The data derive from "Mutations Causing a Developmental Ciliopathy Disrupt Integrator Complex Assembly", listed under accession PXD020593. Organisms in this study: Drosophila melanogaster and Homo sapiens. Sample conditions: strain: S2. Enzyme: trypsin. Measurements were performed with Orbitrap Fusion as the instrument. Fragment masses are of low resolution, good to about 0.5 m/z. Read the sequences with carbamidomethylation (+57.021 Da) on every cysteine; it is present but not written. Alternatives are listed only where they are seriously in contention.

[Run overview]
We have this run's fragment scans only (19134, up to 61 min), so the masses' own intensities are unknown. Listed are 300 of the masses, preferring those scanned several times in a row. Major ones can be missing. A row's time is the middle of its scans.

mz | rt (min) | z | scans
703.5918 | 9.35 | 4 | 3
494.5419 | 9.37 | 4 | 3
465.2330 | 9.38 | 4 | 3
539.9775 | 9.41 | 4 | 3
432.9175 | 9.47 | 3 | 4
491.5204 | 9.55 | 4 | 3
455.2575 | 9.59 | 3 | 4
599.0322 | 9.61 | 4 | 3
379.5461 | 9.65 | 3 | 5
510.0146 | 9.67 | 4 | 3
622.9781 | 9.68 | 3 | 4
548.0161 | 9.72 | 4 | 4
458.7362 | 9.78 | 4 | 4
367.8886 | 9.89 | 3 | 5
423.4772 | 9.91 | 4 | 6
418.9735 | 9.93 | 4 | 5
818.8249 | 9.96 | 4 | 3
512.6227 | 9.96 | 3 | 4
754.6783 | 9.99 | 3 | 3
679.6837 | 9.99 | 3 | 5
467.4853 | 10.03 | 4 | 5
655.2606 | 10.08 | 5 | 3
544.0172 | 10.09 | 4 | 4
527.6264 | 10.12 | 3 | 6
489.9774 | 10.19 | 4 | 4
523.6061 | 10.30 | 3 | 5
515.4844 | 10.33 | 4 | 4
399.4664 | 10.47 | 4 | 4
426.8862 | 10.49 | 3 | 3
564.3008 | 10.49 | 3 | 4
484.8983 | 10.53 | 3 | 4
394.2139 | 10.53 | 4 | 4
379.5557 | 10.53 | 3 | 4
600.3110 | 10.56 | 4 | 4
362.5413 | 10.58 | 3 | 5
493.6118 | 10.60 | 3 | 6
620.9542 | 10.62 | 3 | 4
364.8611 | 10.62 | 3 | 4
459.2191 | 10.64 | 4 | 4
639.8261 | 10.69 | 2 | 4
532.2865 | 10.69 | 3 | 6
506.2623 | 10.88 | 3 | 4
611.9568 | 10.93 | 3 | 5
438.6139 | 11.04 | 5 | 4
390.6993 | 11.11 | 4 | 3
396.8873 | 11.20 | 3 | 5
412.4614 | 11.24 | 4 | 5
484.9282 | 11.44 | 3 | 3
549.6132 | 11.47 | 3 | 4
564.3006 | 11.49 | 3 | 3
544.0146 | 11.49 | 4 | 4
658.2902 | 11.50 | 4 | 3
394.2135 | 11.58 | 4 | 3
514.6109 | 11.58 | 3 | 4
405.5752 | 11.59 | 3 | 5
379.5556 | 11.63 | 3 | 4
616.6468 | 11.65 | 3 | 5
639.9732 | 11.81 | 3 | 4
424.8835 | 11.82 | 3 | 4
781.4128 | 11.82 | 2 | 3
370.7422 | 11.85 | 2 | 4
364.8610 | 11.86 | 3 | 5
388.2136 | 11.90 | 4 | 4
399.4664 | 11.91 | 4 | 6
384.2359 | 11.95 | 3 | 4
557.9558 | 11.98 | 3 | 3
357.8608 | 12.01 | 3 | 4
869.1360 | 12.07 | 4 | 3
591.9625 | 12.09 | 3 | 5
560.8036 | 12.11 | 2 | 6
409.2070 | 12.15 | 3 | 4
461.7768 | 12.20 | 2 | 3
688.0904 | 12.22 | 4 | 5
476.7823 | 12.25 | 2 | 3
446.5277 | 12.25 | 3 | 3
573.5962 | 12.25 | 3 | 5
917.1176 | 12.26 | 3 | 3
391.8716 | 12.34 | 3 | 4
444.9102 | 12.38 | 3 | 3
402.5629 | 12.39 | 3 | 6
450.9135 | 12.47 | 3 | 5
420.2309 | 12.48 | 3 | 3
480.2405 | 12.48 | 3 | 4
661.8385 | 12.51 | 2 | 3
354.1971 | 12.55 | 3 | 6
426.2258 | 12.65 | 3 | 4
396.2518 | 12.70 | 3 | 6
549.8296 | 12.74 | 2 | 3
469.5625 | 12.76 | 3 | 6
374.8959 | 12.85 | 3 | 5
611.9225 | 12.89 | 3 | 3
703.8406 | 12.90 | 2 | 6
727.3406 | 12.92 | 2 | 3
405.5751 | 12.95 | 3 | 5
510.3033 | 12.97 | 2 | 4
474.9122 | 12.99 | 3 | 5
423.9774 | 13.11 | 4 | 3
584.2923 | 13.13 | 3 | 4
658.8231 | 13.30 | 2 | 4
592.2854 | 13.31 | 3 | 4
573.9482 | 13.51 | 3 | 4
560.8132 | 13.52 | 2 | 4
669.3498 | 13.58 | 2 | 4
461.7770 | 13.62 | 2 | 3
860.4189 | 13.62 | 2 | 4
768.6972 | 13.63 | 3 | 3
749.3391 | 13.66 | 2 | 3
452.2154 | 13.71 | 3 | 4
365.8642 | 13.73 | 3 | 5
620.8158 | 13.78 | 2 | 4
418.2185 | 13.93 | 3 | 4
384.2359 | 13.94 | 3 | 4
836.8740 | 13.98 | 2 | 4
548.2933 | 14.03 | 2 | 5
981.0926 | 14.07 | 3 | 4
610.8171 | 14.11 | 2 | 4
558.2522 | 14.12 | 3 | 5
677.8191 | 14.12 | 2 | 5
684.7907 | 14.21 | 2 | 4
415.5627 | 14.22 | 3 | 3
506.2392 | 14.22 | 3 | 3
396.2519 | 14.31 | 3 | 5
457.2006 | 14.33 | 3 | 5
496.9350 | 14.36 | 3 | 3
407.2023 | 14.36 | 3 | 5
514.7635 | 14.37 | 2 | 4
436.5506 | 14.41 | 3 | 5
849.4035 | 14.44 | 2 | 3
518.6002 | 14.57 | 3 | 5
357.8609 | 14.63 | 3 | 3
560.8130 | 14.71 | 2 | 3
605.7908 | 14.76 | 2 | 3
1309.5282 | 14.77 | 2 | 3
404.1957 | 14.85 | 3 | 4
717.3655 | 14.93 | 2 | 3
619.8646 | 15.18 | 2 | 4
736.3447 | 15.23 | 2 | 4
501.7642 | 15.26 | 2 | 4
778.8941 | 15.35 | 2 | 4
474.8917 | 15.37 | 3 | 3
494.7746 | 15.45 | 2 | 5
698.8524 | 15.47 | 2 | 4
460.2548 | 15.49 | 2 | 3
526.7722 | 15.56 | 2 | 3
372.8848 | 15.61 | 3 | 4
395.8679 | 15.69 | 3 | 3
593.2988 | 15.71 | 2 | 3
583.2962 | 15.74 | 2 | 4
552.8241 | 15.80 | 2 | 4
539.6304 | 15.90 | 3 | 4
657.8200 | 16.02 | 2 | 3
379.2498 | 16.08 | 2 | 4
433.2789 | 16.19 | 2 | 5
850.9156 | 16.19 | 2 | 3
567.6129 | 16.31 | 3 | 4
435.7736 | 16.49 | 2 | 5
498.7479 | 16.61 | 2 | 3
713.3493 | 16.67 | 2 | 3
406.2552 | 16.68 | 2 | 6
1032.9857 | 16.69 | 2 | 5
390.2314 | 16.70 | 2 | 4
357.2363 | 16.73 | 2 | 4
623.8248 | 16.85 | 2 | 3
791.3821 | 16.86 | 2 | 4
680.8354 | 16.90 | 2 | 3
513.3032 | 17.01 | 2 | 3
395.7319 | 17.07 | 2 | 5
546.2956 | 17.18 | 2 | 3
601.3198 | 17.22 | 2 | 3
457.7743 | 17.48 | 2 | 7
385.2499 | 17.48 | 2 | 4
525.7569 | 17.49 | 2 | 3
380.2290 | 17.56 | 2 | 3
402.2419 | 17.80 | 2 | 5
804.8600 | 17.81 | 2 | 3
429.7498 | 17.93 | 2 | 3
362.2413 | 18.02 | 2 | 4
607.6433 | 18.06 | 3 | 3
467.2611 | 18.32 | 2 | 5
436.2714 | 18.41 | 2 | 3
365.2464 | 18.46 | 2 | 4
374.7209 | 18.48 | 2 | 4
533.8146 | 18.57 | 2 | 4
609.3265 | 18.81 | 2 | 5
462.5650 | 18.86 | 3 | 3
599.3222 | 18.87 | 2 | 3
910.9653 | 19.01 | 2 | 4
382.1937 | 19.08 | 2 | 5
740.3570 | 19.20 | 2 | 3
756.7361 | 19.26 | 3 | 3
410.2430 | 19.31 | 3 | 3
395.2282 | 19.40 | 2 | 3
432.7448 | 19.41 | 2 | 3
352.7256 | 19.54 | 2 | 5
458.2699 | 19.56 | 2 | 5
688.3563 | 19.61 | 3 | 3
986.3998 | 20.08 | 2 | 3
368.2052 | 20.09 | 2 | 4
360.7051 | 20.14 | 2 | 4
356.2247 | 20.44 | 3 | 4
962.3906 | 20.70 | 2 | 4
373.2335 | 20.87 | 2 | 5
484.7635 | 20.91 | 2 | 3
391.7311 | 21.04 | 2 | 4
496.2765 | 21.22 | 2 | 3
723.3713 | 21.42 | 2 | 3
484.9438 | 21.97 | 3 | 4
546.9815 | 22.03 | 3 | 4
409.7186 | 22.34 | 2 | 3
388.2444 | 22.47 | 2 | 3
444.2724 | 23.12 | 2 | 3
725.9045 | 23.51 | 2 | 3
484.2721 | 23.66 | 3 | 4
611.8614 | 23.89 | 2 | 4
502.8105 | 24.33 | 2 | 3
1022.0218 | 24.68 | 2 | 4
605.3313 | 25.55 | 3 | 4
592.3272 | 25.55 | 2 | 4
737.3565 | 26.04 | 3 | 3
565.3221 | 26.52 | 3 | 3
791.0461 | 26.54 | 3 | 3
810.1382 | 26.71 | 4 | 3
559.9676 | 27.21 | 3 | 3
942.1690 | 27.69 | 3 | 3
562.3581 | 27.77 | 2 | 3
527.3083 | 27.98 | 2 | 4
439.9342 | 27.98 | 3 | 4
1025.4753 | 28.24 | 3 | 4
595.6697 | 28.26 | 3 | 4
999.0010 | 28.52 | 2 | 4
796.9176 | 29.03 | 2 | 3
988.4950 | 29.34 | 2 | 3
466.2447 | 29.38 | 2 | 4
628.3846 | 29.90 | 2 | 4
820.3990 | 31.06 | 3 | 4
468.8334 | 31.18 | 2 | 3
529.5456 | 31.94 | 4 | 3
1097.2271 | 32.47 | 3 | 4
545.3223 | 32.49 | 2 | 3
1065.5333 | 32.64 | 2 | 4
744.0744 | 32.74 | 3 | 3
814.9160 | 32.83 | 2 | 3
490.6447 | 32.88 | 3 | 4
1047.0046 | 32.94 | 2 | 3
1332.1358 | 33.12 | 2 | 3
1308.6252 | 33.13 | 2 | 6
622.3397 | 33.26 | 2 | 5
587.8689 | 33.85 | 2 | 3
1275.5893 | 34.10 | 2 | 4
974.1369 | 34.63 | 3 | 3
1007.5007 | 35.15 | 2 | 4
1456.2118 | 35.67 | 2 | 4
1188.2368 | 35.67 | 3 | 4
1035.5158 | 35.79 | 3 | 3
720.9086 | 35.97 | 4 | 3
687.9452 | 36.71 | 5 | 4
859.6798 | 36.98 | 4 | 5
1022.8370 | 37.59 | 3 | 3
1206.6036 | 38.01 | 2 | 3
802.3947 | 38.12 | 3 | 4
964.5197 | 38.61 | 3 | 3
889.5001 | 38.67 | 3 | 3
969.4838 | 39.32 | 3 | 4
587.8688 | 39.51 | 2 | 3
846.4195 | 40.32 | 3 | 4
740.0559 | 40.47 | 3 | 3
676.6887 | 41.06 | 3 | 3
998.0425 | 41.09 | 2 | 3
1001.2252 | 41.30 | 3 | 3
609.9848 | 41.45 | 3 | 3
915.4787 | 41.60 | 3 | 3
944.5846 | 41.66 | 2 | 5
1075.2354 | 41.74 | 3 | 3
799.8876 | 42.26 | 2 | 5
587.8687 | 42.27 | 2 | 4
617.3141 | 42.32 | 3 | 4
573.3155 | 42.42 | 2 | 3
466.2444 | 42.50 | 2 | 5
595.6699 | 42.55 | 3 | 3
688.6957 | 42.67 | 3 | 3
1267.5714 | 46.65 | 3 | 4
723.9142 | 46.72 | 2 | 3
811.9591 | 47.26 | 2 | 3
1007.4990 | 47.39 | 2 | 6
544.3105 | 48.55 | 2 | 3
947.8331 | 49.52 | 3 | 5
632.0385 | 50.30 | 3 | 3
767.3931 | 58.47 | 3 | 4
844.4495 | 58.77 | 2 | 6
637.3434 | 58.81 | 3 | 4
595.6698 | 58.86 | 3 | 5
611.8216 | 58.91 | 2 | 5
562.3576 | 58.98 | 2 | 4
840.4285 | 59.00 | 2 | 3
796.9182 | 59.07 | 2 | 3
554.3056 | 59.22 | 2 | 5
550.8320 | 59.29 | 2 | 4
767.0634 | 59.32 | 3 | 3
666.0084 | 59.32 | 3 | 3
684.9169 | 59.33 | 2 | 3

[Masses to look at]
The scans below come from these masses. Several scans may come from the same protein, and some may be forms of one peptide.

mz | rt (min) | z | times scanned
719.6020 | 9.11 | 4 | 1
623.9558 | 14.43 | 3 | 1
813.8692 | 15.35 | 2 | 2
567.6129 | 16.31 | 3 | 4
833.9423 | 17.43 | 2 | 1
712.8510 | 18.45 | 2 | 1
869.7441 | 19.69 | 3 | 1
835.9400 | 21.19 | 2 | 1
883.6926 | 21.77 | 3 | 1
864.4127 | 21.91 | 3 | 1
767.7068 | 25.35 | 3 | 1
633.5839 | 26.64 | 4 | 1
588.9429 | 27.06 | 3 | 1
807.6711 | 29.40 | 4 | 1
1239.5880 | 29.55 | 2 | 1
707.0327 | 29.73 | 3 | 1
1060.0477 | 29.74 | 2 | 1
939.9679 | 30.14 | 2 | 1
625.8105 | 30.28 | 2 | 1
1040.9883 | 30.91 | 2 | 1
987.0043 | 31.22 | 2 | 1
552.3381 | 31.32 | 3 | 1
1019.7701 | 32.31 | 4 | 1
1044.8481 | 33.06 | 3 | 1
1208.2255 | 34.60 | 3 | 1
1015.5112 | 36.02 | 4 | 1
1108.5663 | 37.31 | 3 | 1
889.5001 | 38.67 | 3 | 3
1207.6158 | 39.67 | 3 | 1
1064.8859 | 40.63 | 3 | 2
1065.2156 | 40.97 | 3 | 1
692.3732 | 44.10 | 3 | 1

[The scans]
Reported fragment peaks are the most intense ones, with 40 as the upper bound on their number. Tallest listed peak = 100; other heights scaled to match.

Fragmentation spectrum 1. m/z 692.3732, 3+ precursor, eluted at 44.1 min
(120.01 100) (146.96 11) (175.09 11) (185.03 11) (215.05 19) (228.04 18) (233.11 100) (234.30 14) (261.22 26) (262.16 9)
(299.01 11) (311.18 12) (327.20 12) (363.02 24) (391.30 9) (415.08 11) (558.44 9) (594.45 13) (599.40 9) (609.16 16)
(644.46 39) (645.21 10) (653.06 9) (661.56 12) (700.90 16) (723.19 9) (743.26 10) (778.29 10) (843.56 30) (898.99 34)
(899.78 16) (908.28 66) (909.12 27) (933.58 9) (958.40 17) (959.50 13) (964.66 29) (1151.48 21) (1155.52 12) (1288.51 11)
Ion assignments: 146.96 (y1), 363.02 (y3), 609.16 (y5), 644.46 (y11++), 700.90 (y12++), 843.56 (y15++), 908.28 (y16++), 964.66 (y17++), 261.22 (b2), 898.99 (y16-H2O++), 233.11 (a2), 120.01 (Imm-F)
Best match: FLEGDLIHDLLSIFVSEK
Estimated probability: 0.90
Not ruled out: none

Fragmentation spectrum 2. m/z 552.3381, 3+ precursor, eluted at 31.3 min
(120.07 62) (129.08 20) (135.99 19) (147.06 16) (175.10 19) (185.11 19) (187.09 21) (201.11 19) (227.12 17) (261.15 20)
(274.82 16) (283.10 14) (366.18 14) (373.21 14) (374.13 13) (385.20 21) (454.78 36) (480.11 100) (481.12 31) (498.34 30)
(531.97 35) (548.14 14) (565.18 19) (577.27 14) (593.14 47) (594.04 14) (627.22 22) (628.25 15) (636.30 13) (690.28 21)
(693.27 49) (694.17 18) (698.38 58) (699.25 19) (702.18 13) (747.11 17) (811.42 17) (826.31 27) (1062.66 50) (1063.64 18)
Ion assignments: 147.06 (y1), 373.21 (y3), 187.09 (y3++), 811.42 (y7), 454.78 (y8++), 1062.66 (y10), 531.97 (y10++), 366.18 (b3), 480.11 (b4), 593.14 (b5), 690.28 (b6), 129.08 (y1-H2O), 826.31 (b8-H2O), 565.18 (a5), 698.38 (y6 or b13++), 481.12 (b4 isotope), 594.04 (b5 isotope), 1063.64 (y10 isotope)
Best match: HNNNIPGPLLVLILK
Estimated probability: 0.99
Not ruled out: none

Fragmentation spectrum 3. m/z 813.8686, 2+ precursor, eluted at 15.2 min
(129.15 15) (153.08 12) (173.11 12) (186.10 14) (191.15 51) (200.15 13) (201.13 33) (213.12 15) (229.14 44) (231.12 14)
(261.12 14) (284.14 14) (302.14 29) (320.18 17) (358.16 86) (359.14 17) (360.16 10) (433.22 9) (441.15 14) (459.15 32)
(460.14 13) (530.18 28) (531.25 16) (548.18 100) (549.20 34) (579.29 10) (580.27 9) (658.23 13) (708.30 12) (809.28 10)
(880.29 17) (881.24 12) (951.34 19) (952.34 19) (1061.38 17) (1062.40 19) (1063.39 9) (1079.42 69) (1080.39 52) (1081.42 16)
Ion assignments: 191.15 (y2), 320.18 (y3), 548.18 (y5), 186.10 (b2), 579.29 (b5), 708.30 (b6), 809.28 (b7), 880.29 (b8), 951.34 (b9), 1079.42 (b10), 173.11 (y2-H2O), 302.14 (y3-H2O), 530.18 (y5-H2O), 658.23 (y6-H2O), 1061.38 (b10-H2O), 1062.40 (b10-NH3), 433.22 (b4-NH3 or y4-H2O), 549.20 (y5 isotope), 881.24 (b8 isotope), 1063.39 (b10-NH3 isotope), 1080.39 (b10 isotope)
Best match: GKYTEETAAQPMETA
Estimated probability: 0.99
Not ruled out: none

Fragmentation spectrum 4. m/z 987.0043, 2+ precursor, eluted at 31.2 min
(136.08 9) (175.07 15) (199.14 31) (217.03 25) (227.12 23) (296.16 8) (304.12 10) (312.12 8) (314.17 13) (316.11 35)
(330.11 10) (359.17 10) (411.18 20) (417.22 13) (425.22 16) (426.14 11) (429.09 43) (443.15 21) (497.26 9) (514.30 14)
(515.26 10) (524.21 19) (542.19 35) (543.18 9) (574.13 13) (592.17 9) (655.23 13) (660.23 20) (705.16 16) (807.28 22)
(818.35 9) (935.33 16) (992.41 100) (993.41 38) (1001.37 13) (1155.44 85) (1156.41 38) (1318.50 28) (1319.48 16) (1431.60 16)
Ion assignments: 175.07 (y1), 304.12 (y2), 417.22 (y3), 660.23 (y5), 807.28 (y6), 935.33 (y7), 992.41 (y8), 1155.44 (y9), 1318.50 (y10), 1431.60 (y11), 227.12 (b2), 314.17 (b3), 443.15 (b4), 542.19 (b5), 655.23 (b6), 818.35 (b7), 296.16 (b3-H2O), 425.22 (b4-H2O), 524.21 (b5-H2O), 199.14 (a2), 514.30 (a5), 136.08 (Imm-Y), 543.18 (b5 isotope), 993.41 (y8 isotope), 1156.41 (y9 isotope), 1319.48 (y10 isotope)
Best match: LISEVLYYGQFNELER
Estimated probability: 0.99
Not ruled out: none

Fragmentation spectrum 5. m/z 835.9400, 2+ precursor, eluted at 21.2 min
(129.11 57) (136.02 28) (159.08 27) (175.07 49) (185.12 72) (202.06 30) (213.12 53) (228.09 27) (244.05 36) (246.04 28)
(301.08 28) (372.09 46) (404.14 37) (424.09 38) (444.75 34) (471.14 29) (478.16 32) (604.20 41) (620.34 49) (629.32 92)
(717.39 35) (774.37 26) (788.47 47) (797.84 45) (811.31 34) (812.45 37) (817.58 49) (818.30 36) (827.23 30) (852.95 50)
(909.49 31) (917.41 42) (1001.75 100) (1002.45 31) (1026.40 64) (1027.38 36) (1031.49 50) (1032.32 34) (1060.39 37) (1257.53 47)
Ion assignments: 175.07 (y1), 404.14 (y4), 604.20 (y6), 717.39 (y7), 788.47 (y8), 917.41 (y9), 1031.49 (y10), 1257.53 (y12), 629.32 (y12++), 213.12 (b2), 185.12 (a2), 1032.32 (y10 isotope)
Best match: LVSNPENEALTVAGTR
Estimated probability: 0.99
Not ruled out: none

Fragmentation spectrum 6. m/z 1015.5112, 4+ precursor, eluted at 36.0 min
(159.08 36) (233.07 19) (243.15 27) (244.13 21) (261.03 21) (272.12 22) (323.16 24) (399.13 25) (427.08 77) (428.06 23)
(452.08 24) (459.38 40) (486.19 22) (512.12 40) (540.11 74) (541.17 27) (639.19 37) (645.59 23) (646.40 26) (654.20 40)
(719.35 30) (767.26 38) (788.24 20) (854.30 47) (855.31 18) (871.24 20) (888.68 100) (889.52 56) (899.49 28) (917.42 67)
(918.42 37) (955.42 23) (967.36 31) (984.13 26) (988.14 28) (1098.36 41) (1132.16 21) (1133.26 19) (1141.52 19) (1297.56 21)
Ion assignments: 917.42 (y8), 459.38 (y8++), 888.68 (y15++), 1132.16 (y19++), 988.14 (y24+++), 427.08 (b3), 540.11 (b4), 639.19 (b5), 399.13 (a3), 512.12 (a4), 159.08 (Imm-W), 428.06 (b3 isotope), 541.17 (b4 isotope), 918.42 (y8 isotope)
Best match: [Gln->pyro-Glu]-QEWIVEDTIGNWWRPNFEPPQYPYIPPHITKPK
Estimated probability: 0.90
Not ruled out: none

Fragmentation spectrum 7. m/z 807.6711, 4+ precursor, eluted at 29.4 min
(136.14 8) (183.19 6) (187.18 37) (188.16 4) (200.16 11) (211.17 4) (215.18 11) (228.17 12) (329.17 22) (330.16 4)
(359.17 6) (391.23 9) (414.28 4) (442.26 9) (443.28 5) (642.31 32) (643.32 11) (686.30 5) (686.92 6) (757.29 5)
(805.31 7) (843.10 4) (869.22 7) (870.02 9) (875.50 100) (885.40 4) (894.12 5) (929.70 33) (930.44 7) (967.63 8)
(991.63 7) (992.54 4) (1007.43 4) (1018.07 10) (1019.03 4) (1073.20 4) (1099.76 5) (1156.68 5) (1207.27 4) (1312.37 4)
Ion assignments: 359.17 (y3), 642.31 (y6), 757.29 (y7), 686.30 (y12++), 894.12 (y16++), 967.63 (y17++), 1018.07 (y18++), 1099.76 (y19++), 1156.68 (y20++), 1207.27 (y21++), 1312.37 (y23++), 875.50 (y23+++), 929.70 (y24+++), 215.18 (b2), 329.17 (b3), 442.26 (b4), 187.18 (a2), 414.28 (a4), 136.14 (Imm-Y), 643.32 (y6 isotope)
Best match: TINLYPLTNYTFGTKEPLFEKDPSVPSR
Estimated probability: 0.99
Not ruled out: none

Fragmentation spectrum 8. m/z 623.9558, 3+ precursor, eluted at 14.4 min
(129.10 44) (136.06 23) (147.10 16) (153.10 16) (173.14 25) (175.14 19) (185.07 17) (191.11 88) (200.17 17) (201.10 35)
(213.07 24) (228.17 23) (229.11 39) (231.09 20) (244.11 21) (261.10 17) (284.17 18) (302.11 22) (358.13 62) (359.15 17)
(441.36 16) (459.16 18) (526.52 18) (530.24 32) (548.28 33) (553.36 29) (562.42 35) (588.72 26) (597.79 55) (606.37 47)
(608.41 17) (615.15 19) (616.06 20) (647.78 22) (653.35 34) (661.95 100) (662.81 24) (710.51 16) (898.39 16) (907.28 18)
Ion assignments: 191.11 (y2), 548.28 (y5), 244.11 (b2), 562.42 (b10++), 597.79 (b11++), 661.95 (b12++), 710.51 (b13++), 173.14 (y2-H2O), 302.11 (y3-H2O), 284.17 (b3-NH3), 553.36 (b10-H2O++), 136.06 (Imm-Y)
Best match: DKGKYTEETAAQPMETA
Estimated probability: 0.90
Not ruled out: none

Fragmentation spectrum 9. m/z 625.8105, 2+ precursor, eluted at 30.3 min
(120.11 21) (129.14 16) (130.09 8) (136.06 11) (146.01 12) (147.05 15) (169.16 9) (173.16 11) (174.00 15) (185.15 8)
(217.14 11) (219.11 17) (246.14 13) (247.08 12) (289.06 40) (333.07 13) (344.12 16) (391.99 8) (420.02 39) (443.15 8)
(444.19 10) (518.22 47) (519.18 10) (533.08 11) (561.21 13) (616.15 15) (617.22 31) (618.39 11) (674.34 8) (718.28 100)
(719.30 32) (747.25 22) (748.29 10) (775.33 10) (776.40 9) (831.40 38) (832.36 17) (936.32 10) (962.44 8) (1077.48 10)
Ion assignments: 147.05 (y1), 246.14 (y2), 333.07 (y3), 518.22 (y5), 718.28 (y7), 831.40 (y8), 962.44 (y9), 1077.48 (y10), 174.00 (b1), 289.06 (b2), 420.02 (b3), 533.08 (b4), 443.15 (y4-H2O), 444.19 (y4-NH3), 616.15 (b5-H2O), 146.01 (a1), 391.99 (a3), 519.18 (y5 isotope), 719.30 (y7 isotope), 832.36 (y8 isotope)
Best match: [Acetyl]-MDMITVGQSVK
Estimated probability: 0.99
Not ruled out: none

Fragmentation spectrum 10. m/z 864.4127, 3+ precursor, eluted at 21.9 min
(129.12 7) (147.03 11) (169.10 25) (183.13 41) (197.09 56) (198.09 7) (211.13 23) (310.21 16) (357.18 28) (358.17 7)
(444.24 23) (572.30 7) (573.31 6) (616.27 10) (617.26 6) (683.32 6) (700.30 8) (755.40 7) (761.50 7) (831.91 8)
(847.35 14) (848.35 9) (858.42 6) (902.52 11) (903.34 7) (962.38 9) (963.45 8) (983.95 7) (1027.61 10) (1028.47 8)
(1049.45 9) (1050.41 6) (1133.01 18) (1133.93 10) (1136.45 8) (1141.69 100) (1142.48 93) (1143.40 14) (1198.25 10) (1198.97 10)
Ion assignments: 147.03 (y1), 357.18 (y3), 444.24 (y4), 572.30 (y5), 700.30 (y6), 847.35 (y7), 962.38 (y8), 1049.45 (y9), 1136.45 (y10), 902.52 (y19++), 983.95 (y20++), 1027.61 (y21++), 1141.69 (y23++), 761.50 (y23+++), 1198.25 (y24++), 197.09 (b2), 310.21 (b3), 129.12 (y1-H2O), 683.32 (y6-NH3), 169.10 (a2), 858.42 (precursor-H2O+++), 358.17 (y3 isotope), 848.35 (y7 isotope), 1050.41 (y9 isotope)
Best match: VPLPMSYHGGAGGGSSSSDFQQSPLK
Estimated probability: 0.99
Not ruled out: none

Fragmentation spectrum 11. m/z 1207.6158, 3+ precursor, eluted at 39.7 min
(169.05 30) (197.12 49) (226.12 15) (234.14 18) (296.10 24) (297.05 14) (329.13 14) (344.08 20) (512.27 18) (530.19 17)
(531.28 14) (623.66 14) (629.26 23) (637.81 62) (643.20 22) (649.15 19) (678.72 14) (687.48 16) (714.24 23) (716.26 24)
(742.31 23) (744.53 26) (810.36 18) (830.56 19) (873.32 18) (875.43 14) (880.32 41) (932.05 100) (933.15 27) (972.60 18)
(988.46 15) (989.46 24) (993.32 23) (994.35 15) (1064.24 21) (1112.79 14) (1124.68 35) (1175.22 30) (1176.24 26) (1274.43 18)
Ion assignments: 234.14 (y2), 512.27 (y4), 649.15 (y5), 880.32 (y7), 993.32 (y8), 1064.24 (y9), 932.05 (y16++), 989.46 (y17++), 1124.68 (y20++), 197.12 (b2), 296.10 (b3), 629.26 (b6), 742.31 (b7), 1274.43 (b12), 637.81 (b12++), 687.48 (b13++), 169.05 (a2), 714.24 (a7), 994.35 (y8 isotope)
Best match: VPVFGELTFANVVGTINPQAQNFLALACHYDSK
Estimated probability: 0.90
Not ruled out: none

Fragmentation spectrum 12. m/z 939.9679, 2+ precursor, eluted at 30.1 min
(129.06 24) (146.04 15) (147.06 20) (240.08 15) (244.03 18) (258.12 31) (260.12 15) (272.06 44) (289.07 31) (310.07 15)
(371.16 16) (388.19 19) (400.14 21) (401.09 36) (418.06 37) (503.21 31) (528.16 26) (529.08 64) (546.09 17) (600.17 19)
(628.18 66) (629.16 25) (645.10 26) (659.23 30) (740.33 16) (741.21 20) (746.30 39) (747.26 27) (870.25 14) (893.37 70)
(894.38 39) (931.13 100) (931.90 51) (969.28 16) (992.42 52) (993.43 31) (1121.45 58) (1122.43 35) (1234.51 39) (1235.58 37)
Ion assignments: 147.06 (y1), 260.12 (y2), 388.19 (y3), 503.21 (y4), 659.23 (y6), 746.30 (y7), 893.37 (y8), 992.42 (y9), 1121.45 (y10), 1234.51 (y11), 289.07 (b2), 418.06 (b3), 546.09 (b4), 645.10 (b5), 129.06 (y1-H2O), 371.16 (y3-NH3), 272.06 (b2-NH3), 400.14 (b3-H2O), 401.09 (b3-NH3), 528.16 (b4-H2O), 529.08 (b4-NH3), 628.18 (b5-NH3), 740.33 (b6-H2O), 741.21 (b6-NH3), 870.25 (b7-NH3), 969.28 (b8-NH3), 931.13 (precursor-H2O++), 629.16 (b5-NH3 isotope), 894.38 (y8 isotope), 993.43 (y9 isotope), 1122.43 (y10 isotope), 1235.58 (y11 isotope)
Best match: QCEQVLEVFSGVDQLK
Estimated probability: 0.99
Not ruled out: none

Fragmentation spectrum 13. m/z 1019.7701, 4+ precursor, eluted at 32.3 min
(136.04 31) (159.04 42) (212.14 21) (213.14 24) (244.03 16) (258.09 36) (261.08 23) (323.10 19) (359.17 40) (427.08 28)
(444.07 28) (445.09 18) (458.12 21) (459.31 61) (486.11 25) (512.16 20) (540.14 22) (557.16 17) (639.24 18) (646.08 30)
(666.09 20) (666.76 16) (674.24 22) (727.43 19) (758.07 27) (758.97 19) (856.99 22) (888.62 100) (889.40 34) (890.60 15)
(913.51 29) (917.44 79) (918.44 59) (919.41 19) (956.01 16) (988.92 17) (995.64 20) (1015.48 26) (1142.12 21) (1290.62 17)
Against scan 6, the neutral mass is about 17.04 Da heavier. The peaks in common include that scan's y8, y8++ and y15++. Shifted by that mass: scan 6's b3 to 444.07, b4 to 557.16.
Ion assignments: 244.03 (y2), 917.44 (y8), 459.31 (y8++), 1290.62 (y11), 646.08 (y11++), 888.62 (y15++), 258.09 (b2), 444.07 (b3), 557.16 (b4), 956.01 (b15++), 427.08 (b3-NH3), 540.14 (b4-NH3), 639.24 (b5-NH3), 1142.12 (b18-H2O++), 1015.48 (precursor-H2O++++), 136.04 (Imm-Y), 159.04 (Imm-W), 918.44 (y8 isotope)
Best match: QEWIVEDTIGNWWRPNFEPPQYPYIPPHITKPK
Estimated probability: 0.90
Not ruled out: none

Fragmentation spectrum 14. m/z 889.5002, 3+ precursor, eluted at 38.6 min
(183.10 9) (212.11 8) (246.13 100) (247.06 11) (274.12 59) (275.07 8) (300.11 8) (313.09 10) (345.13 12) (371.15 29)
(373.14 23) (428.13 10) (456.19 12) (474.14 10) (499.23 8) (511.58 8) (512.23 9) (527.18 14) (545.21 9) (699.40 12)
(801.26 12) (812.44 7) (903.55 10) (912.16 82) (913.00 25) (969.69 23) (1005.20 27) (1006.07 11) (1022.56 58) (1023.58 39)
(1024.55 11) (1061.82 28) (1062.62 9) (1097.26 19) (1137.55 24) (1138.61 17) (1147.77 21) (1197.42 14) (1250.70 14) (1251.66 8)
Ion assignments: 274.12 (y2), 371.15 (y3), 499.23 (y4), 699.40 (y6), 812.44 (y7), 1022.56 (y9), 512.23 (y9++), 1137.55 (y10), 1250.70 (y11), 912.16 (y16++), 969.69 (y17++), 1005.20 (y18++), 1061.82 (y19++), 1097.26 (y20++), 1147.77 (y21++), 373.14 (b3), 474.14 (b4), 545.21 (b5), 456.19 (b4-H2O), 527.18 (b5-H2O), 246.13 (a2), 345.13 (a3), 1197.42 (y22++ or b22++), 1023.58 (y9 isotope), 1138.61 (y10 isotope), 1251.66 (y11 isotope)
Best match: CIVTALADPNTFLLDPLLSLKPVR
Estimated probability: 0.99
Not ruled out: none

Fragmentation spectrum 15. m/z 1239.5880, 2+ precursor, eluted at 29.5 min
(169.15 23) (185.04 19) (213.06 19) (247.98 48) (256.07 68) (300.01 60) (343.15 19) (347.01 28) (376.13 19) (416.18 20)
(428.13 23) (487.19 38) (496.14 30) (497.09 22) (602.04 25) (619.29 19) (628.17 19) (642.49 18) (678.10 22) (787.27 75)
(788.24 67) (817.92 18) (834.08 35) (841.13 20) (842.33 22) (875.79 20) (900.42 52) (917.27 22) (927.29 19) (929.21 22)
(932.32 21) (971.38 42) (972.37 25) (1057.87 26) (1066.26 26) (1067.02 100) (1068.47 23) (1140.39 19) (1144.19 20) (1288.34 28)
Ion assignments: 416.18 (y3), 487.19 (y4), 787.27 (y7), 900.42 (y8), 971.38 (y9), 247.98 (b2), 347.01 (b3), 842.33 (b8), 628.17 (b6-H2O), 972.37 (y9 isotope)
Best match: SCVPDSPVWYSTQALGQDALQR
Estimated probability: 0.90
Not ruled out: none

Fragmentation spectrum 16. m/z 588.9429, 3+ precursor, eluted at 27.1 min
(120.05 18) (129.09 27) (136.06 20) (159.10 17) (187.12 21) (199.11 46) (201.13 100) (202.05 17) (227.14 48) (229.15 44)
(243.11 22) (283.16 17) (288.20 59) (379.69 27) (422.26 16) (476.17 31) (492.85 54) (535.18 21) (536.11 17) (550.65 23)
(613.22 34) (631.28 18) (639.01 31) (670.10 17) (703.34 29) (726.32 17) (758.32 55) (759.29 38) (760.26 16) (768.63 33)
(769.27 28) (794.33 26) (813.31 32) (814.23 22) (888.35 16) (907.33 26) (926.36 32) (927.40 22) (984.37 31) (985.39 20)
Ion assignments: 288.20 (y2), 888.35 (y7), 639.01 (y10++), 703.34 (y11++), 768.63 (y12++), 550.65 (y13+++), 229.15 (b2), 201.13 (a2)
Best match: DIMEDCIEDKLDLR
Estimated probability: 0.99
Not ruled out: none

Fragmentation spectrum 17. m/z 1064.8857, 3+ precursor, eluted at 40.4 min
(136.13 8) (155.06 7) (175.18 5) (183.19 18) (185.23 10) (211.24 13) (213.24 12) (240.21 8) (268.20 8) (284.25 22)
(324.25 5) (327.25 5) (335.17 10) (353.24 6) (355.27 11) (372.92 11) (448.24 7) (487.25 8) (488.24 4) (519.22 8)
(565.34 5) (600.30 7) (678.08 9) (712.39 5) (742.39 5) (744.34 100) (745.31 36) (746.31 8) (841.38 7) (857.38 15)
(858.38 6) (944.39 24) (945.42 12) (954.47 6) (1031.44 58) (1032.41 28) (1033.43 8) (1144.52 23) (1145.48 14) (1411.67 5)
Ion assignments: 175.18 (y1), 335.17 (y2), 448.24 (y3), 519.22 (y4), 324.25 (y5++), 744.34 (y6), 372.92 (y6++), 857.38 (y7), 944.39 (y8), 1031.44 (y9), 1144.52 (y10), 678.08 (y12++), 1411.67 (y13), 213.24 (b2), 284.25 (b3), 355.27 (b4), 565.34 (b6), 712.39 (b7), 841.38 (b8), 954.47 (b9), 185.23 (a2), 327.25 (a4), 136.13 (Imm-Y), 745.31 (y6 isotope), 858.38 (y7 isotope), 945.42 (y8 isotope), 1032.41 (y9 isotope), 1145.48 (y10 isotope)
Best match: LVAAPLFELYDNSQGYGPIISSLPQALCR
Estimated probability: 0.99
Not ruled out: none

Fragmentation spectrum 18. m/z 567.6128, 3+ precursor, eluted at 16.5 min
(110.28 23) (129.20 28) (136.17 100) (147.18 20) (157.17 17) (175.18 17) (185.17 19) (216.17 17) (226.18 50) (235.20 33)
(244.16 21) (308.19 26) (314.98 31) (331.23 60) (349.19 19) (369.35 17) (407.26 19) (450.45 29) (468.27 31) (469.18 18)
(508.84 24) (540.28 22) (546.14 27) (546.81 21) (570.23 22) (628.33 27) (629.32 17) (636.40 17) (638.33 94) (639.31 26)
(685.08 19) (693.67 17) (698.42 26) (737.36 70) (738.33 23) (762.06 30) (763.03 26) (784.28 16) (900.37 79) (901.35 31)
Ion assignments: 147.18 (y1), 331.23 (y3), 468.27 (y4), 638.33 (y6), 737.36 (y7), 369.35 (y7++), 900.37 (y8), 636.40 (y12++), 693.67 (y13++), 244.16 (b2), 314.98 (b3), 570.23 (b6-H2O), 216.17 (y2-H2O or a2), 110.28 (Imm-H), 136.17 (Imm-Y), 639.31 (y6 isotope), 738.33 (y7 isotope), 901.35 (y8 isotope)
Best match: ENAN[Deamidated]GTNVYVGIHPSK
Estimated probability: 0.95
Not ruled out: none

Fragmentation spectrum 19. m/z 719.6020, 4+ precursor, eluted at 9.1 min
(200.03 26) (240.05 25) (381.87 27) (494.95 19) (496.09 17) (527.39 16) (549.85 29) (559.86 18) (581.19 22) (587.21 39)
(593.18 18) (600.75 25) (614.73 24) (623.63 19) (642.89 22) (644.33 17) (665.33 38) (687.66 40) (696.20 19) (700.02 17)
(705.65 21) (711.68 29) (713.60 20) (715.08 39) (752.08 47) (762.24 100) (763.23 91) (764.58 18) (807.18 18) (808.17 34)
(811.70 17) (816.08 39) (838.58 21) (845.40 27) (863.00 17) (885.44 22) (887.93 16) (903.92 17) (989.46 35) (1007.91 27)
Ion assignments: 665.33 (y5), 762.24 (y6), 381.87 (y6++), 989.46 (y8), 200.03 (b2), 559.86 (b9++), 752.08 (b12++), 816.08 (b13++), 587.21 (b14+++), 1007.91 (b16++), 705.65 (b17+++), 687.66 (b11++ or y11++), 715.08 (precursor-H2O++++)
Best match: AQQQPHHYQQQQQQQQVPPQHQR
Estimated probability: 0.99
Not ruled out: none

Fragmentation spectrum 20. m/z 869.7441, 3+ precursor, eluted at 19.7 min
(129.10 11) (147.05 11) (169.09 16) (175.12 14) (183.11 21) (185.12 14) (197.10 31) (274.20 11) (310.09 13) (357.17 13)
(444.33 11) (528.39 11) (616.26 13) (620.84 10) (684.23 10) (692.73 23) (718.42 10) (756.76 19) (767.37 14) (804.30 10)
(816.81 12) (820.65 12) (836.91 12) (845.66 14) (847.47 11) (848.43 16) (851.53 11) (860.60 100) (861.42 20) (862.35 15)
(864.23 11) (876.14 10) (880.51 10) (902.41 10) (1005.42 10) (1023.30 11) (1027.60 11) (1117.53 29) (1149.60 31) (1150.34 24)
Relative to scan 10, this peptide measures about 15.99 Da heavier. Shared peaks include that scan's b2, b3, y1, y3, y4, y7, y19++ and y21++. Shifted by that mass, divided by the ion's charge: scan 10's y23++ to 1149.60.
Ion assignments: 147.05 (y1), 357.17 (y3), 444.33 (y4), 847.47 (y7), 902.41 (y19++), 1027.60 (y21++), 1149.60 (y23++), 836.91 (y25+++), 197.10 (b2), 310.09 (b3), 804.30 (b7), 528.39 (b10++), 620.84 (b13++), 692.73 (b15++), 129.10 (y1-H2O), 169.09 (a2), 684.23 (y13++ or b15-H2O++)
Best match: VPLPM[Oxidation]SYHGGAGGGSSSSDFQQSPLK
Estimated probability: 0.90
Not ruled out: none

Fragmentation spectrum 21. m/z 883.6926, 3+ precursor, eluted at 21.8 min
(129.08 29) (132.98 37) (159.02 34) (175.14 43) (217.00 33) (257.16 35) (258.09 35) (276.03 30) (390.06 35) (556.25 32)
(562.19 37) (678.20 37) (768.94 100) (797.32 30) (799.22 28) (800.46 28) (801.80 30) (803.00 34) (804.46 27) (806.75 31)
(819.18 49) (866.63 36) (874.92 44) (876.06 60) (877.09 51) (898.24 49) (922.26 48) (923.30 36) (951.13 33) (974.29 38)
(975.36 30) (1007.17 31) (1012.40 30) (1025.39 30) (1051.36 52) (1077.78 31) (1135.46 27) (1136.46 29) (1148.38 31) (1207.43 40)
Ion assignments: 175.14 (y1), 797.32 (y7), 1148.38 (y10), 768.94 (y13++), 819.18 (y14++), 1007.17 (y17++), 276.03 (b2), 390.06 (b3), 1012.40 (b8), 132.98 (a1), 876.06 (b14++ or y15++), 898.24 (y8 or b7)
Best match: CDNCSNFNTPQYHLTMSDASMR
Estimated probability: 0.90
Not ruled out: none

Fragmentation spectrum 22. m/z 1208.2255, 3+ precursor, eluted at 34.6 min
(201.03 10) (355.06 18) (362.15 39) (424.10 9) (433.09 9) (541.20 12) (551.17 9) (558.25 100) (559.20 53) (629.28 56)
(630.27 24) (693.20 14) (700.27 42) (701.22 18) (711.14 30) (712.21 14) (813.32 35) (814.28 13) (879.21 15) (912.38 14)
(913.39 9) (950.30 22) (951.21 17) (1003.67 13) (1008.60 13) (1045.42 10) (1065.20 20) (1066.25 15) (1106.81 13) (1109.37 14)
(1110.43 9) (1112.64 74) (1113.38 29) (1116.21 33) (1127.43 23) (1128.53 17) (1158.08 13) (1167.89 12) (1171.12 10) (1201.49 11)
Ion assignments: 362.15 (y3), 558.25 (y5), 629.28 (y6), 700.27 (y7), 813.32 (y8), 912.38 (y9), 1127.43 (y11), 711.14 (b6), 879.21 (b8), 950.30 (b9), 541.20 (y5-NH3), 693.20 (b6-H2O), 1065.20 (b10 or y21++), 630.27 (y6 isotope), 701.22 (y7 isotope), 712.21 (b6 isotope), 814.28 (y8 isotope), 913.39 (y9 isotope), 951.21 (b9 isotope), 1128.53 (y11 isotope)
Best match: YDSETDPAADPDTDATGDSLEQSLSQVIAAPVTNK via the M+1 peak
Estimated probability: 0.90
Not ruled out: none

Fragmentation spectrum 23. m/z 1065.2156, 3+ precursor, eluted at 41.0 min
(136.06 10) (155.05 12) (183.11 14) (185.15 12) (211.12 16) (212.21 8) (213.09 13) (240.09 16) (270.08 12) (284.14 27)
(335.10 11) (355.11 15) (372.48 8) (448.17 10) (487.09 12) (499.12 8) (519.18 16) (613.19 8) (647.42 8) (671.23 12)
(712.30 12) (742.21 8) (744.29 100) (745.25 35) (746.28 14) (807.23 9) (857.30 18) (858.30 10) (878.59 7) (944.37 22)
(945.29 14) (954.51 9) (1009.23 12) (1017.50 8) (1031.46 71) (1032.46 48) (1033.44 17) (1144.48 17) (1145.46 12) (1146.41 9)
Ion assignments: 335.10 (y2), 448.17 (y3), 519.18 (y4), 647.42 (y5), 744.29 (y6), 857.30 (y7), 944.37 (y8), 1031.46 (y9), 1144.48 (y10), 213.09 (b2), 284.14 (b3), 355.11 (b4), 712.30 (b7), 954.51 (b9), 185.15 (a2), 136.06 (Imm-Y), 745.25 (y6 isotope), 858.30 (y7 isotope), 945.29 (y8 isotope), 1032.46 (y9 isotope), 1145.46 (y10 isotope)
Best match: LVAAPLFELYDNSQGYGPIISSLPQALCR via the M+1 peak
Estimated probability: 0.45
Not ruled out: LVAAPLFELYDN[Deamidated]SQGYGPIISSLPQALCR, 0.35; LVAAPLFELYDNSQ[Deamidated]GYGPIISSLPQALCR, 0.05

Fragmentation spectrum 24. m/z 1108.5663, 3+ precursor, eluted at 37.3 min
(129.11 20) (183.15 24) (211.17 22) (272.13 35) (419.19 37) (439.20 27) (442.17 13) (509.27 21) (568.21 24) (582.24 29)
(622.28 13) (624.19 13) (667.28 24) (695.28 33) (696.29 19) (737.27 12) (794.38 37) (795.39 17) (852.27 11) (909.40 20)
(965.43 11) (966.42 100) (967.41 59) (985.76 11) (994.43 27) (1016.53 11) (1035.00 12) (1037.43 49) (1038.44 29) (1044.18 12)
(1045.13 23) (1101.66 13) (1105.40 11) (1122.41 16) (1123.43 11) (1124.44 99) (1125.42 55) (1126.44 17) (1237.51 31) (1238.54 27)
Ion assignments: 272.13 (y2), 419.19 (y3), 582.24 (y4), 695.28 (y5), 794.38 (y6), 909.40 (y7), 966.42 (y8), 1037.43 (y9), 1124.44 (y10), 1237.51 (y11), 1016.53 (y18++), 1045.13 (y19++), 1101.66 (y20++), 622.28 (b6), 737.27 (b7), 1122.41 (b10), 1044.18 (b19++), 442.17 (b5-NH3), 1105.40 (b10-NH3), 1035.00 (b19-H2O++), 994.43 (b9 or b18++), 696.29 (y5 isotope), 795.39 (y6 isotope), 967.41 (y8 isotope), 1038.44 (y9 isotope), 1123.43 (b10 isotope), 1125.42 (y10 isotope), 1238.54 (y11 isotope)
Best match: ISSGNYDQEQLGKPIIDEVLSAGDVLYFPR
Estimated probability: 0.99
Not ruled out: none

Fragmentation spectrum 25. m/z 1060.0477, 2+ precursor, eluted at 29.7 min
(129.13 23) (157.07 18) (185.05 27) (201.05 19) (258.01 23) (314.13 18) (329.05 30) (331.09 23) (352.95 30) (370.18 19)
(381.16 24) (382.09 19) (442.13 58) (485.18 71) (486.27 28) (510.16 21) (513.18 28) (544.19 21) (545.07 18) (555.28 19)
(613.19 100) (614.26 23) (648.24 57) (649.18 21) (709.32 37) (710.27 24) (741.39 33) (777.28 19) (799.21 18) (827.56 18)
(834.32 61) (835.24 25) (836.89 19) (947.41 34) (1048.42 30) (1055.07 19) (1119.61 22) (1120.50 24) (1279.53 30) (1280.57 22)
Ion assignments: 485.18 (y4), 648.24 (y5), 777.28 (y6), 834.32 (y7), 947.41 (y8), 1048.42 (y9), 1119.61 (y10), 1279.53 (y11), 185.05 (b2), 314.13 (b3), 442.13 (b4), 555.28 (b5), 370.18 (y3-H2O), 709.32 (b7-H2O), 157.07 (a2 or y1-H2O), 486.27 (y4 isotope), 649.18 (y5 isotope), 835.24 (y7 isotope), 1280.57 (y11 isotope)
Best match: IAEQIATLCATLGEYPNVR
Estimated probability: 0.99
Not ruled out: none

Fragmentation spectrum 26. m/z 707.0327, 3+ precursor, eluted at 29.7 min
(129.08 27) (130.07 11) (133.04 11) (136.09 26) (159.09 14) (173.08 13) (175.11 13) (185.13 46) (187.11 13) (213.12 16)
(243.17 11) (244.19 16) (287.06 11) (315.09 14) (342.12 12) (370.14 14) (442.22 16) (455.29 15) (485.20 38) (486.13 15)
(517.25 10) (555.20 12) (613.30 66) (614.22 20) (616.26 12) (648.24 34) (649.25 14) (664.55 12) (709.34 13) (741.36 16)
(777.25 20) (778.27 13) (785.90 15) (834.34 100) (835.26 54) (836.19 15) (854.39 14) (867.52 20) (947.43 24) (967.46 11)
The same neutral mass as scan 25, in a different charge state and at about the same time. The peaks in common include that scan's b2, b4, b5, y4, y5, y6, y7 and y8.
Ion assignments: 175.11 (y1), 485.20 (y4), 243.17 (y4++), 648.24 (y5), 777.25 (y6), 834.34 (y7), 947.43 (y8), 185.13 (b2), 442.22 (b4), 555.20 (b5), 370.14 (y3-H2O), 709.34 (b7-H2O), 136.09 (Imm-Y), 486.13 (y4 isotope), 649.25 (y5 isotope), 778.27 (y6 isotope), 835.26 (y7 isotope)
Best match: IAEQIATLCATLGEYPNVR
Estimated probability: 0.99
Not ruled out: none

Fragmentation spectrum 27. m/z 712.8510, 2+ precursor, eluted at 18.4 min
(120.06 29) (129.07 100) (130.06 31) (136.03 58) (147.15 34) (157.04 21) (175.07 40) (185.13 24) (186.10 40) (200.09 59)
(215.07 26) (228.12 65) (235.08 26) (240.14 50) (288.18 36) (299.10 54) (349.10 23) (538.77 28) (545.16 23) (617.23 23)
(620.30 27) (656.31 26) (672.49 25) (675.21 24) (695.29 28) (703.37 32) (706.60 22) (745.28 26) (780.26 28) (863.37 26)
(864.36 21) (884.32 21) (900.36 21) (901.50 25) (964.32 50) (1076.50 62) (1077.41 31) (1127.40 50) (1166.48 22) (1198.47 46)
Ion assignments: 175.07 (y1), 1076.50 (y8), 538.77 (y8++), 620.30 (y9++), 656.31 (y10++), 186.10 (b2), 349.10 (b3), 157.04 (y1-H2O), 703.37 (precursor-H2O++), 136.03 (Imm-Y), 1077.41 (y8 isotope)
Best match: NAYPDHIIYYR
Estimated probability: 0.99
Not ruled out: none

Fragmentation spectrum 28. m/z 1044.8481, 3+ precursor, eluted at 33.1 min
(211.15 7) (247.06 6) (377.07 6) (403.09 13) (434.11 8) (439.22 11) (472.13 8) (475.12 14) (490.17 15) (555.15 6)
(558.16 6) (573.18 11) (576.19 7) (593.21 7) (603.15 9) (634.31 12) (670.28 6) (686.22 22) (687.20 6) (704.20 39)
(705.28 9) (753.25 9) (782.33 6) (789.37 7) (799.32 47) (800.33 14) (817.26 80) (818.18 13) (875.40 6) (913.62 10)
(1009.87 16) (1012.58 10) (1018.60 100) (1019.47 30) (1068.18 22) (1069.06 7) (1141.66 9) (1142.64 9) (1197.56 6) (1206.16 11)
Ion assignments: 434.11 (y3), 634.31 (y5), 875.40 (y7), 1012.58 (y8), 799.32 (y14++), 913.62 (y16++), 1018.60 (y18++), 1068.18 (y19++), 1141.66 (y20++), 1206.16 (y21++), 211.15 (b3++), 403.09 (b3-H2O), 490.17 (b4-H2O), 704.20 (b6-H2O), 705.28 (b6-H2O isotope)
Best match: EYQSTLEFVPLLDGQAVDDHQITVCVR
Estimated probability: 0.90
Not ruled out: none

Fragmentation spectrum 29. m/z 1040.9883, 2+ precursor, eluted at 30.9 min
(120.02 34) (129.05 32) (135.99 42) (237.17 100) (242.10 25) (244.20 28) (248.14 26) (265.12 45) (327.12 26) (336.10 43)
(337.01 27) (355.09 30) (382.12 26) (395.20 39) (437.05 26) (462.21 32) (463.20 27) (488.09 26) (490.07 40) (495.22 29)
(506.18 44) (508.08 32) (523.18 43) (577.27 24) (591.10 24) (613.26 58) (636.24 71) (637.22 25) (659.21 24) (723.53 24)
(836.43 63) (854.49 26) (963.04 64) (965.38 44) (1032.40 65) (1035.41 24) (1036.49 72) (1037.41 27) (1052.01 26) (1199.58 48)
Ion assignments: 248.14 (y2), 395.20 (y3), 523.18 (y4), 636.24 (y5), 836.43 (y7), 965.38 (y8), 1036.49 (y9), 1199.58 (y10), 265.12 (b2), 437.05 (b4), 508.08 (b5), 129.05 (y1-H2O), 506.18 (y4-NH3), 490.07 (b5-H2O), 577.27 (b6-H2O), 237.17 (a2), 1032.40 (precursor-H2O++), 120.02 (Imm-F), 135.99 (Imm-Y), 637.22 (y5 isotope), 1037.41 (y9 isotope)
Best match: TYGDASSAEYAESILQFTK
Estimated probability: 0.99
Not ruled out: none

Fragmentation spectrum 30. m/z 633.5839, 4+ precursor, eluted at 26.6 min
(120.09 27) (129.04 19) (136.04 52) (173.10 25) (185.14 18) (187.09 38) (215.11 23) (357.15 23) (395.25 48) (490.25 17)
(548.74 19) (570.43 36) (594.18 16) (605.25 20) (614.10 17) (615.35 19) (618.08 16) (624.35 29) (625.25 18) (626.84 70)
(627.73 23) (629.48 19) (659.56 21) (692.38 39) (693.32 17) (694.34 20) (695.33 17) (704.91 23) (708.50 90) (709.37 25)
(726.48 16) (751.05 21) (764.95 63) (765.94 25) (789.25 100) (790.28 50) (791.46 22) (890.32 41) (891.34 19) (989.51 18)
Ion assignments: 490.25 (y4), 605.25 (y5), 692.38 (y6), 789.25 (y7), 395.25 (y7++), 890.32 (y8), 624.35 (b5), 570.43 (b10++), 626.84 (b11++), 708.50 (b12++), 764.95 (b13++), 614.10 (b16+++), 618.08 (b11-H2O++), 136.04 (Imm-Y), 693.32 (y6 isotope), 790.28 (y7 isotope), 891.34 (y8 isotope)
Best match: KREPLPTMDAIYLITPSDESVR
Estimated probability: 0.99
Not ruled out: none

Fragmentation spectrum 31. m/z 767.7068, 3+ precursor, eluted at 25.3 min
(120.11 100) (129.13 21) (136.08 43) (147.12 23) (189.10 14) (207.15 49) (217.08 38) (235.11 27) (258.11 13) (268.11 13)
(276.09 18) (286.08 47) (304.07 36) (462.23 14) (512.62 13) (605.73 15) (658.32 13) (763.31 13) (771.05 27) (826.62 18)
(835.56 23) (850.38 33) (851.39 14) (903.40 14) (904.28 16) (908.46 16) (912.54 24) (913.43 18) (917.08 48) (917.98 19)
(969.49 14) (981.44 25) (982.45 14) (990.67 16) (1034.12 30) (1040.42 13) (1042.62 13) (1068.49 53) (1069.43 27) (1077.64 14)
Ion assignments: 147.12 (y1), 276.09 (y2), 903.40 (y8), 1040.42 (y9), 771.05 (y14++), 835.56 (y15++), 917.08 (y16++), 990.67 (y17++), 1034.12 (y18++), 1077.64 (y19++), 235.11 (b2), 129.13 (y1-H2O), 258.11 (y2-H2O), 826.62 (y15-H2O++), 981.44 (y17-H2O++), 217.08 (b2-H2O), 304.07 (b3-H2O), 207.15 (a2), 605.73 (y11++ or y16-H2O+++), 120.11 (Imm-F), 136.08 (Imm-Y)
Best match: FSSFYENTDGLHSSLVQIEK
Estimated probability: 0.99
Not ruled out: none

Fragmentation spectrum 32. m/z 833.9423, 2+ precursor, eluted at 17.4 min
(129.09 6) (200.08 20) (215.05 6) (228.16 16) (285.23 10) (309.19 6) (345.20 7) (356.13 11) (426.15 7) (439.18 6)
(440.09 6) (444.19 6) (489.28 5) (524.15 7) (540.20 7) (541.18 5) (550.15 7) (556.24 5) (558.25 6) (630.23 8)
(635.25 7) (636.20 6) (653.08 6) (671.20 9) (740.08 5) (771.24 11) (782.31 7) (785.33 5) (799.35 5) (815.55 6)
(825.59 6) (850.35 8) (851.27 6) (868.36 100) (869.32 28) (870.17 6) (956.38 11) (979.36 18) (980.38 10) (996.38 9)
Ion assignments: 345.20 (y3), 771.24 (y7), 868.36 (y8), 996.38 (y9), 228.16 (b2), 285.23 (b3), 356.13 (b4), 558.25 (b6), 671.20 (b7), 799.35 (b8), 129.09 (y1-H2O), 850.35 (y8-H2O), 979.36 (y9-NH3), 439.18 (b5-H2O), 440.09 (b5-NH3), 540.20 (b6-H2O), 782.31 (b8-NH3), 200.08 (a2), 869.32 (y8 isotope), 980.38 (y9-NH3 isotope)
Best match: NIGATTLQPPQNSPTK
Estimated probability: 0.99
Not ruled out: none

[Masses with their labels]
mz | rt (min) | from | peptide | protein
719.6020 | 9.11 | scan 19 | AQQQPHHYQQQQQQQQVPPQHQR | RhoGAP71E
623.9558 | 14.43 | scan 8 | DKGKYTEETAAQPMETA | RpL26
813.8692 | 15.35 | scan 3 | GKYTEETAAQPMETA | RpL26
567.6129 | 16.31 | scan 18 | ENAN[Deamidated]GTNVYVGIHPSK | RpL26
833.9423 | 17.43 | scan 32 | NIGATTLQPPQNSPTK | woc
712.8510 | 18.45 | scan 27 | NAYPDHIIYYR | AGO2
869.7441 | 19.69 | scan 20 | VPLPM[Oxidation]SYHGGAGGGSSSSDFQQSPLK | RE18252p (Q9VJK4)
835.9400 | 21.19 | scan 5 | LVSNPENEALTVAGTR | MESR3
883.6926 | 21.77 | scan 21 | CDNCSNFNTPQYHLTMSDASMR | woc
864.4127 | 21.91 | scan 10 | VPLPMSYHGGAGGGSSSSDFQQSPLK | RE18252p (Q9VJK4)
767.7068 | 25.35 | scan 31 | FSSFYENTDGLHSSLVQIEK | QC
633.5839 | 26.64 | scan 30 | KREPLPTMDAIYLITPSDESVR | Rop
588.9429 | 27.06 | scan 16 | DIMEDCIEDKLDLR | Rop
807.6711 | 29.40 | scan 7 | TINLYPLTNYTFGTKEPLFEKDPSVPSR | Cpsf5
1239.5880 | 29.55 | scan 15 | SCVPDSPVWYSTQALGQDALQR | woc
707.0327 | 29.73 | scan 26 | IAEQIATLCATLGEYPNVR | Rop
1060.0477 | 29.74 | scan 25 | IAEQIATLCATLGEYPNVR | Rop
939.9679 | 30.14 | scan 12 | QCEQVLEVFSGVDQLK | eIF3m
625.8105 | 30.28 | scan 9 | [Acetyl]-MDMITVGQSVK | Klp10A
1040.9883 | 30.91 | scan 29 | TYGDASSAEYAESILQFTK | Brd7-9
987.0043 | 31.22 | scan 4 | LISEVLYYGQFNELER | RE18252p (Q9VJK4)
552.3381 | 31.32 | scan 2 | HNNNIPGPLLVLILK | RhoGAP71E
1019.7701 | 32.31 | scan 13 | QEWIVEDTIGNWWRPNFEPPQYPYIPPHITKPK | Cpsf5
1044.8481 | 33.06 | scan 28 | EYQSTLEFVPLLDGQAVDDHQITVCVR | Klp10A
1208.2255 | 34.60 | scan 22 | YDSETDPAADPDTDATGDSLEQSLSQVIAAPVTNK via the M+1 peak | Abl
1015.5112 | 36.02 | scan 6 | [Gln->pyro-Glu]-QEWIVEDTIGNWWRPNFEPPQYPYIPPHITKPK | Cpsf5
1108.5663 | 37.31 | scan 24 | ISSGNYDQEQLGKPIIDEVLSAGDVLYFPR | NO66
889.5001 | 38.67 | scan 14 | CIVTALADPNTFLLDPLLSLKPVR | eIF3m
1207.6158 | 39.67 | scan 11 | VPVFGELTFANVVGTINPQAQNFLALACHYDSK | QC
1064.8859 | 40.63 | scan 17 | LVAAPLFELYDNSQGYGPIISSLPQALCR | Cpsf5
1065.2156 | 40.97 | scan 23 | LVAAPLFELYDNSQGYGPIISSLPQALCR via the M+1 peak (modification uncertain) | Cpsf5
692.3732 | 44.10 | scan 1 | FLEGDLIHDLLSIFVSEK | eIF3m

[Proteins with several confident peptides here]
- Scans 1, 12 and 14: 3 peptides of Eukaryotic translation initiation factor 3 subunit M (eIF3m, Q7JVI3). These scans cover residues 135-150 and 208-249 of its 387 residues.
- Scans 2 and 19: 2 peptides of Rho GTPase activating protein at 71E, isoform D (RhoGAP71E, B7Z058). These scans cover residues 50-64 and 419-441 of its 906 residues.
- Scans 3, 8 and 18: 3 peptides of GEO07453p1 (RpL26, Q9VVU2). These scans cover residues 88-103 and 133-149 of its 149 residues.
- Scans 4, 10 and 20: 2 peptides of RE18252p (Dmel\CG5953, Q9VJK4). These scans cover residues 319-344 and 679-694 of its 701 residues.
- Scans 6, 7, 13, 17 and 23: 3 peptides of Cleavage and polyadenylation specificity factor subunit 5 (Cpsf5, Q0E8G6). These scans cover residues 46-73, 147-179 and 203-231 of its 237 residues.
- Scans 9 and 28: 2 peptides of Kinesin-like protein Klp10A (Klp10A, Q960Z0). These scans cover residues 1-11 and 258-284 of its 805 residues.
- Scans 11 and 31: 2 peptides of Glutaminyl-peptide cyclotransferase (QC, Q9VRQ9). These scans cover residues 86-118 and 227-246 of its 340 residues.
- Scans 15, 21 and 32: 3 peptides of Without children, isoform B (woc, A8JRE3). These scans cover residues 602-617, 914-935 and 1664-1685 of its 1703 residues.
- Scans 16, 25, 26 and 30: 3 peptides of Protein ROP (Rop, Q07327). These scans cover residues 75-96, 183-201 and 492-505 of its 597 residues.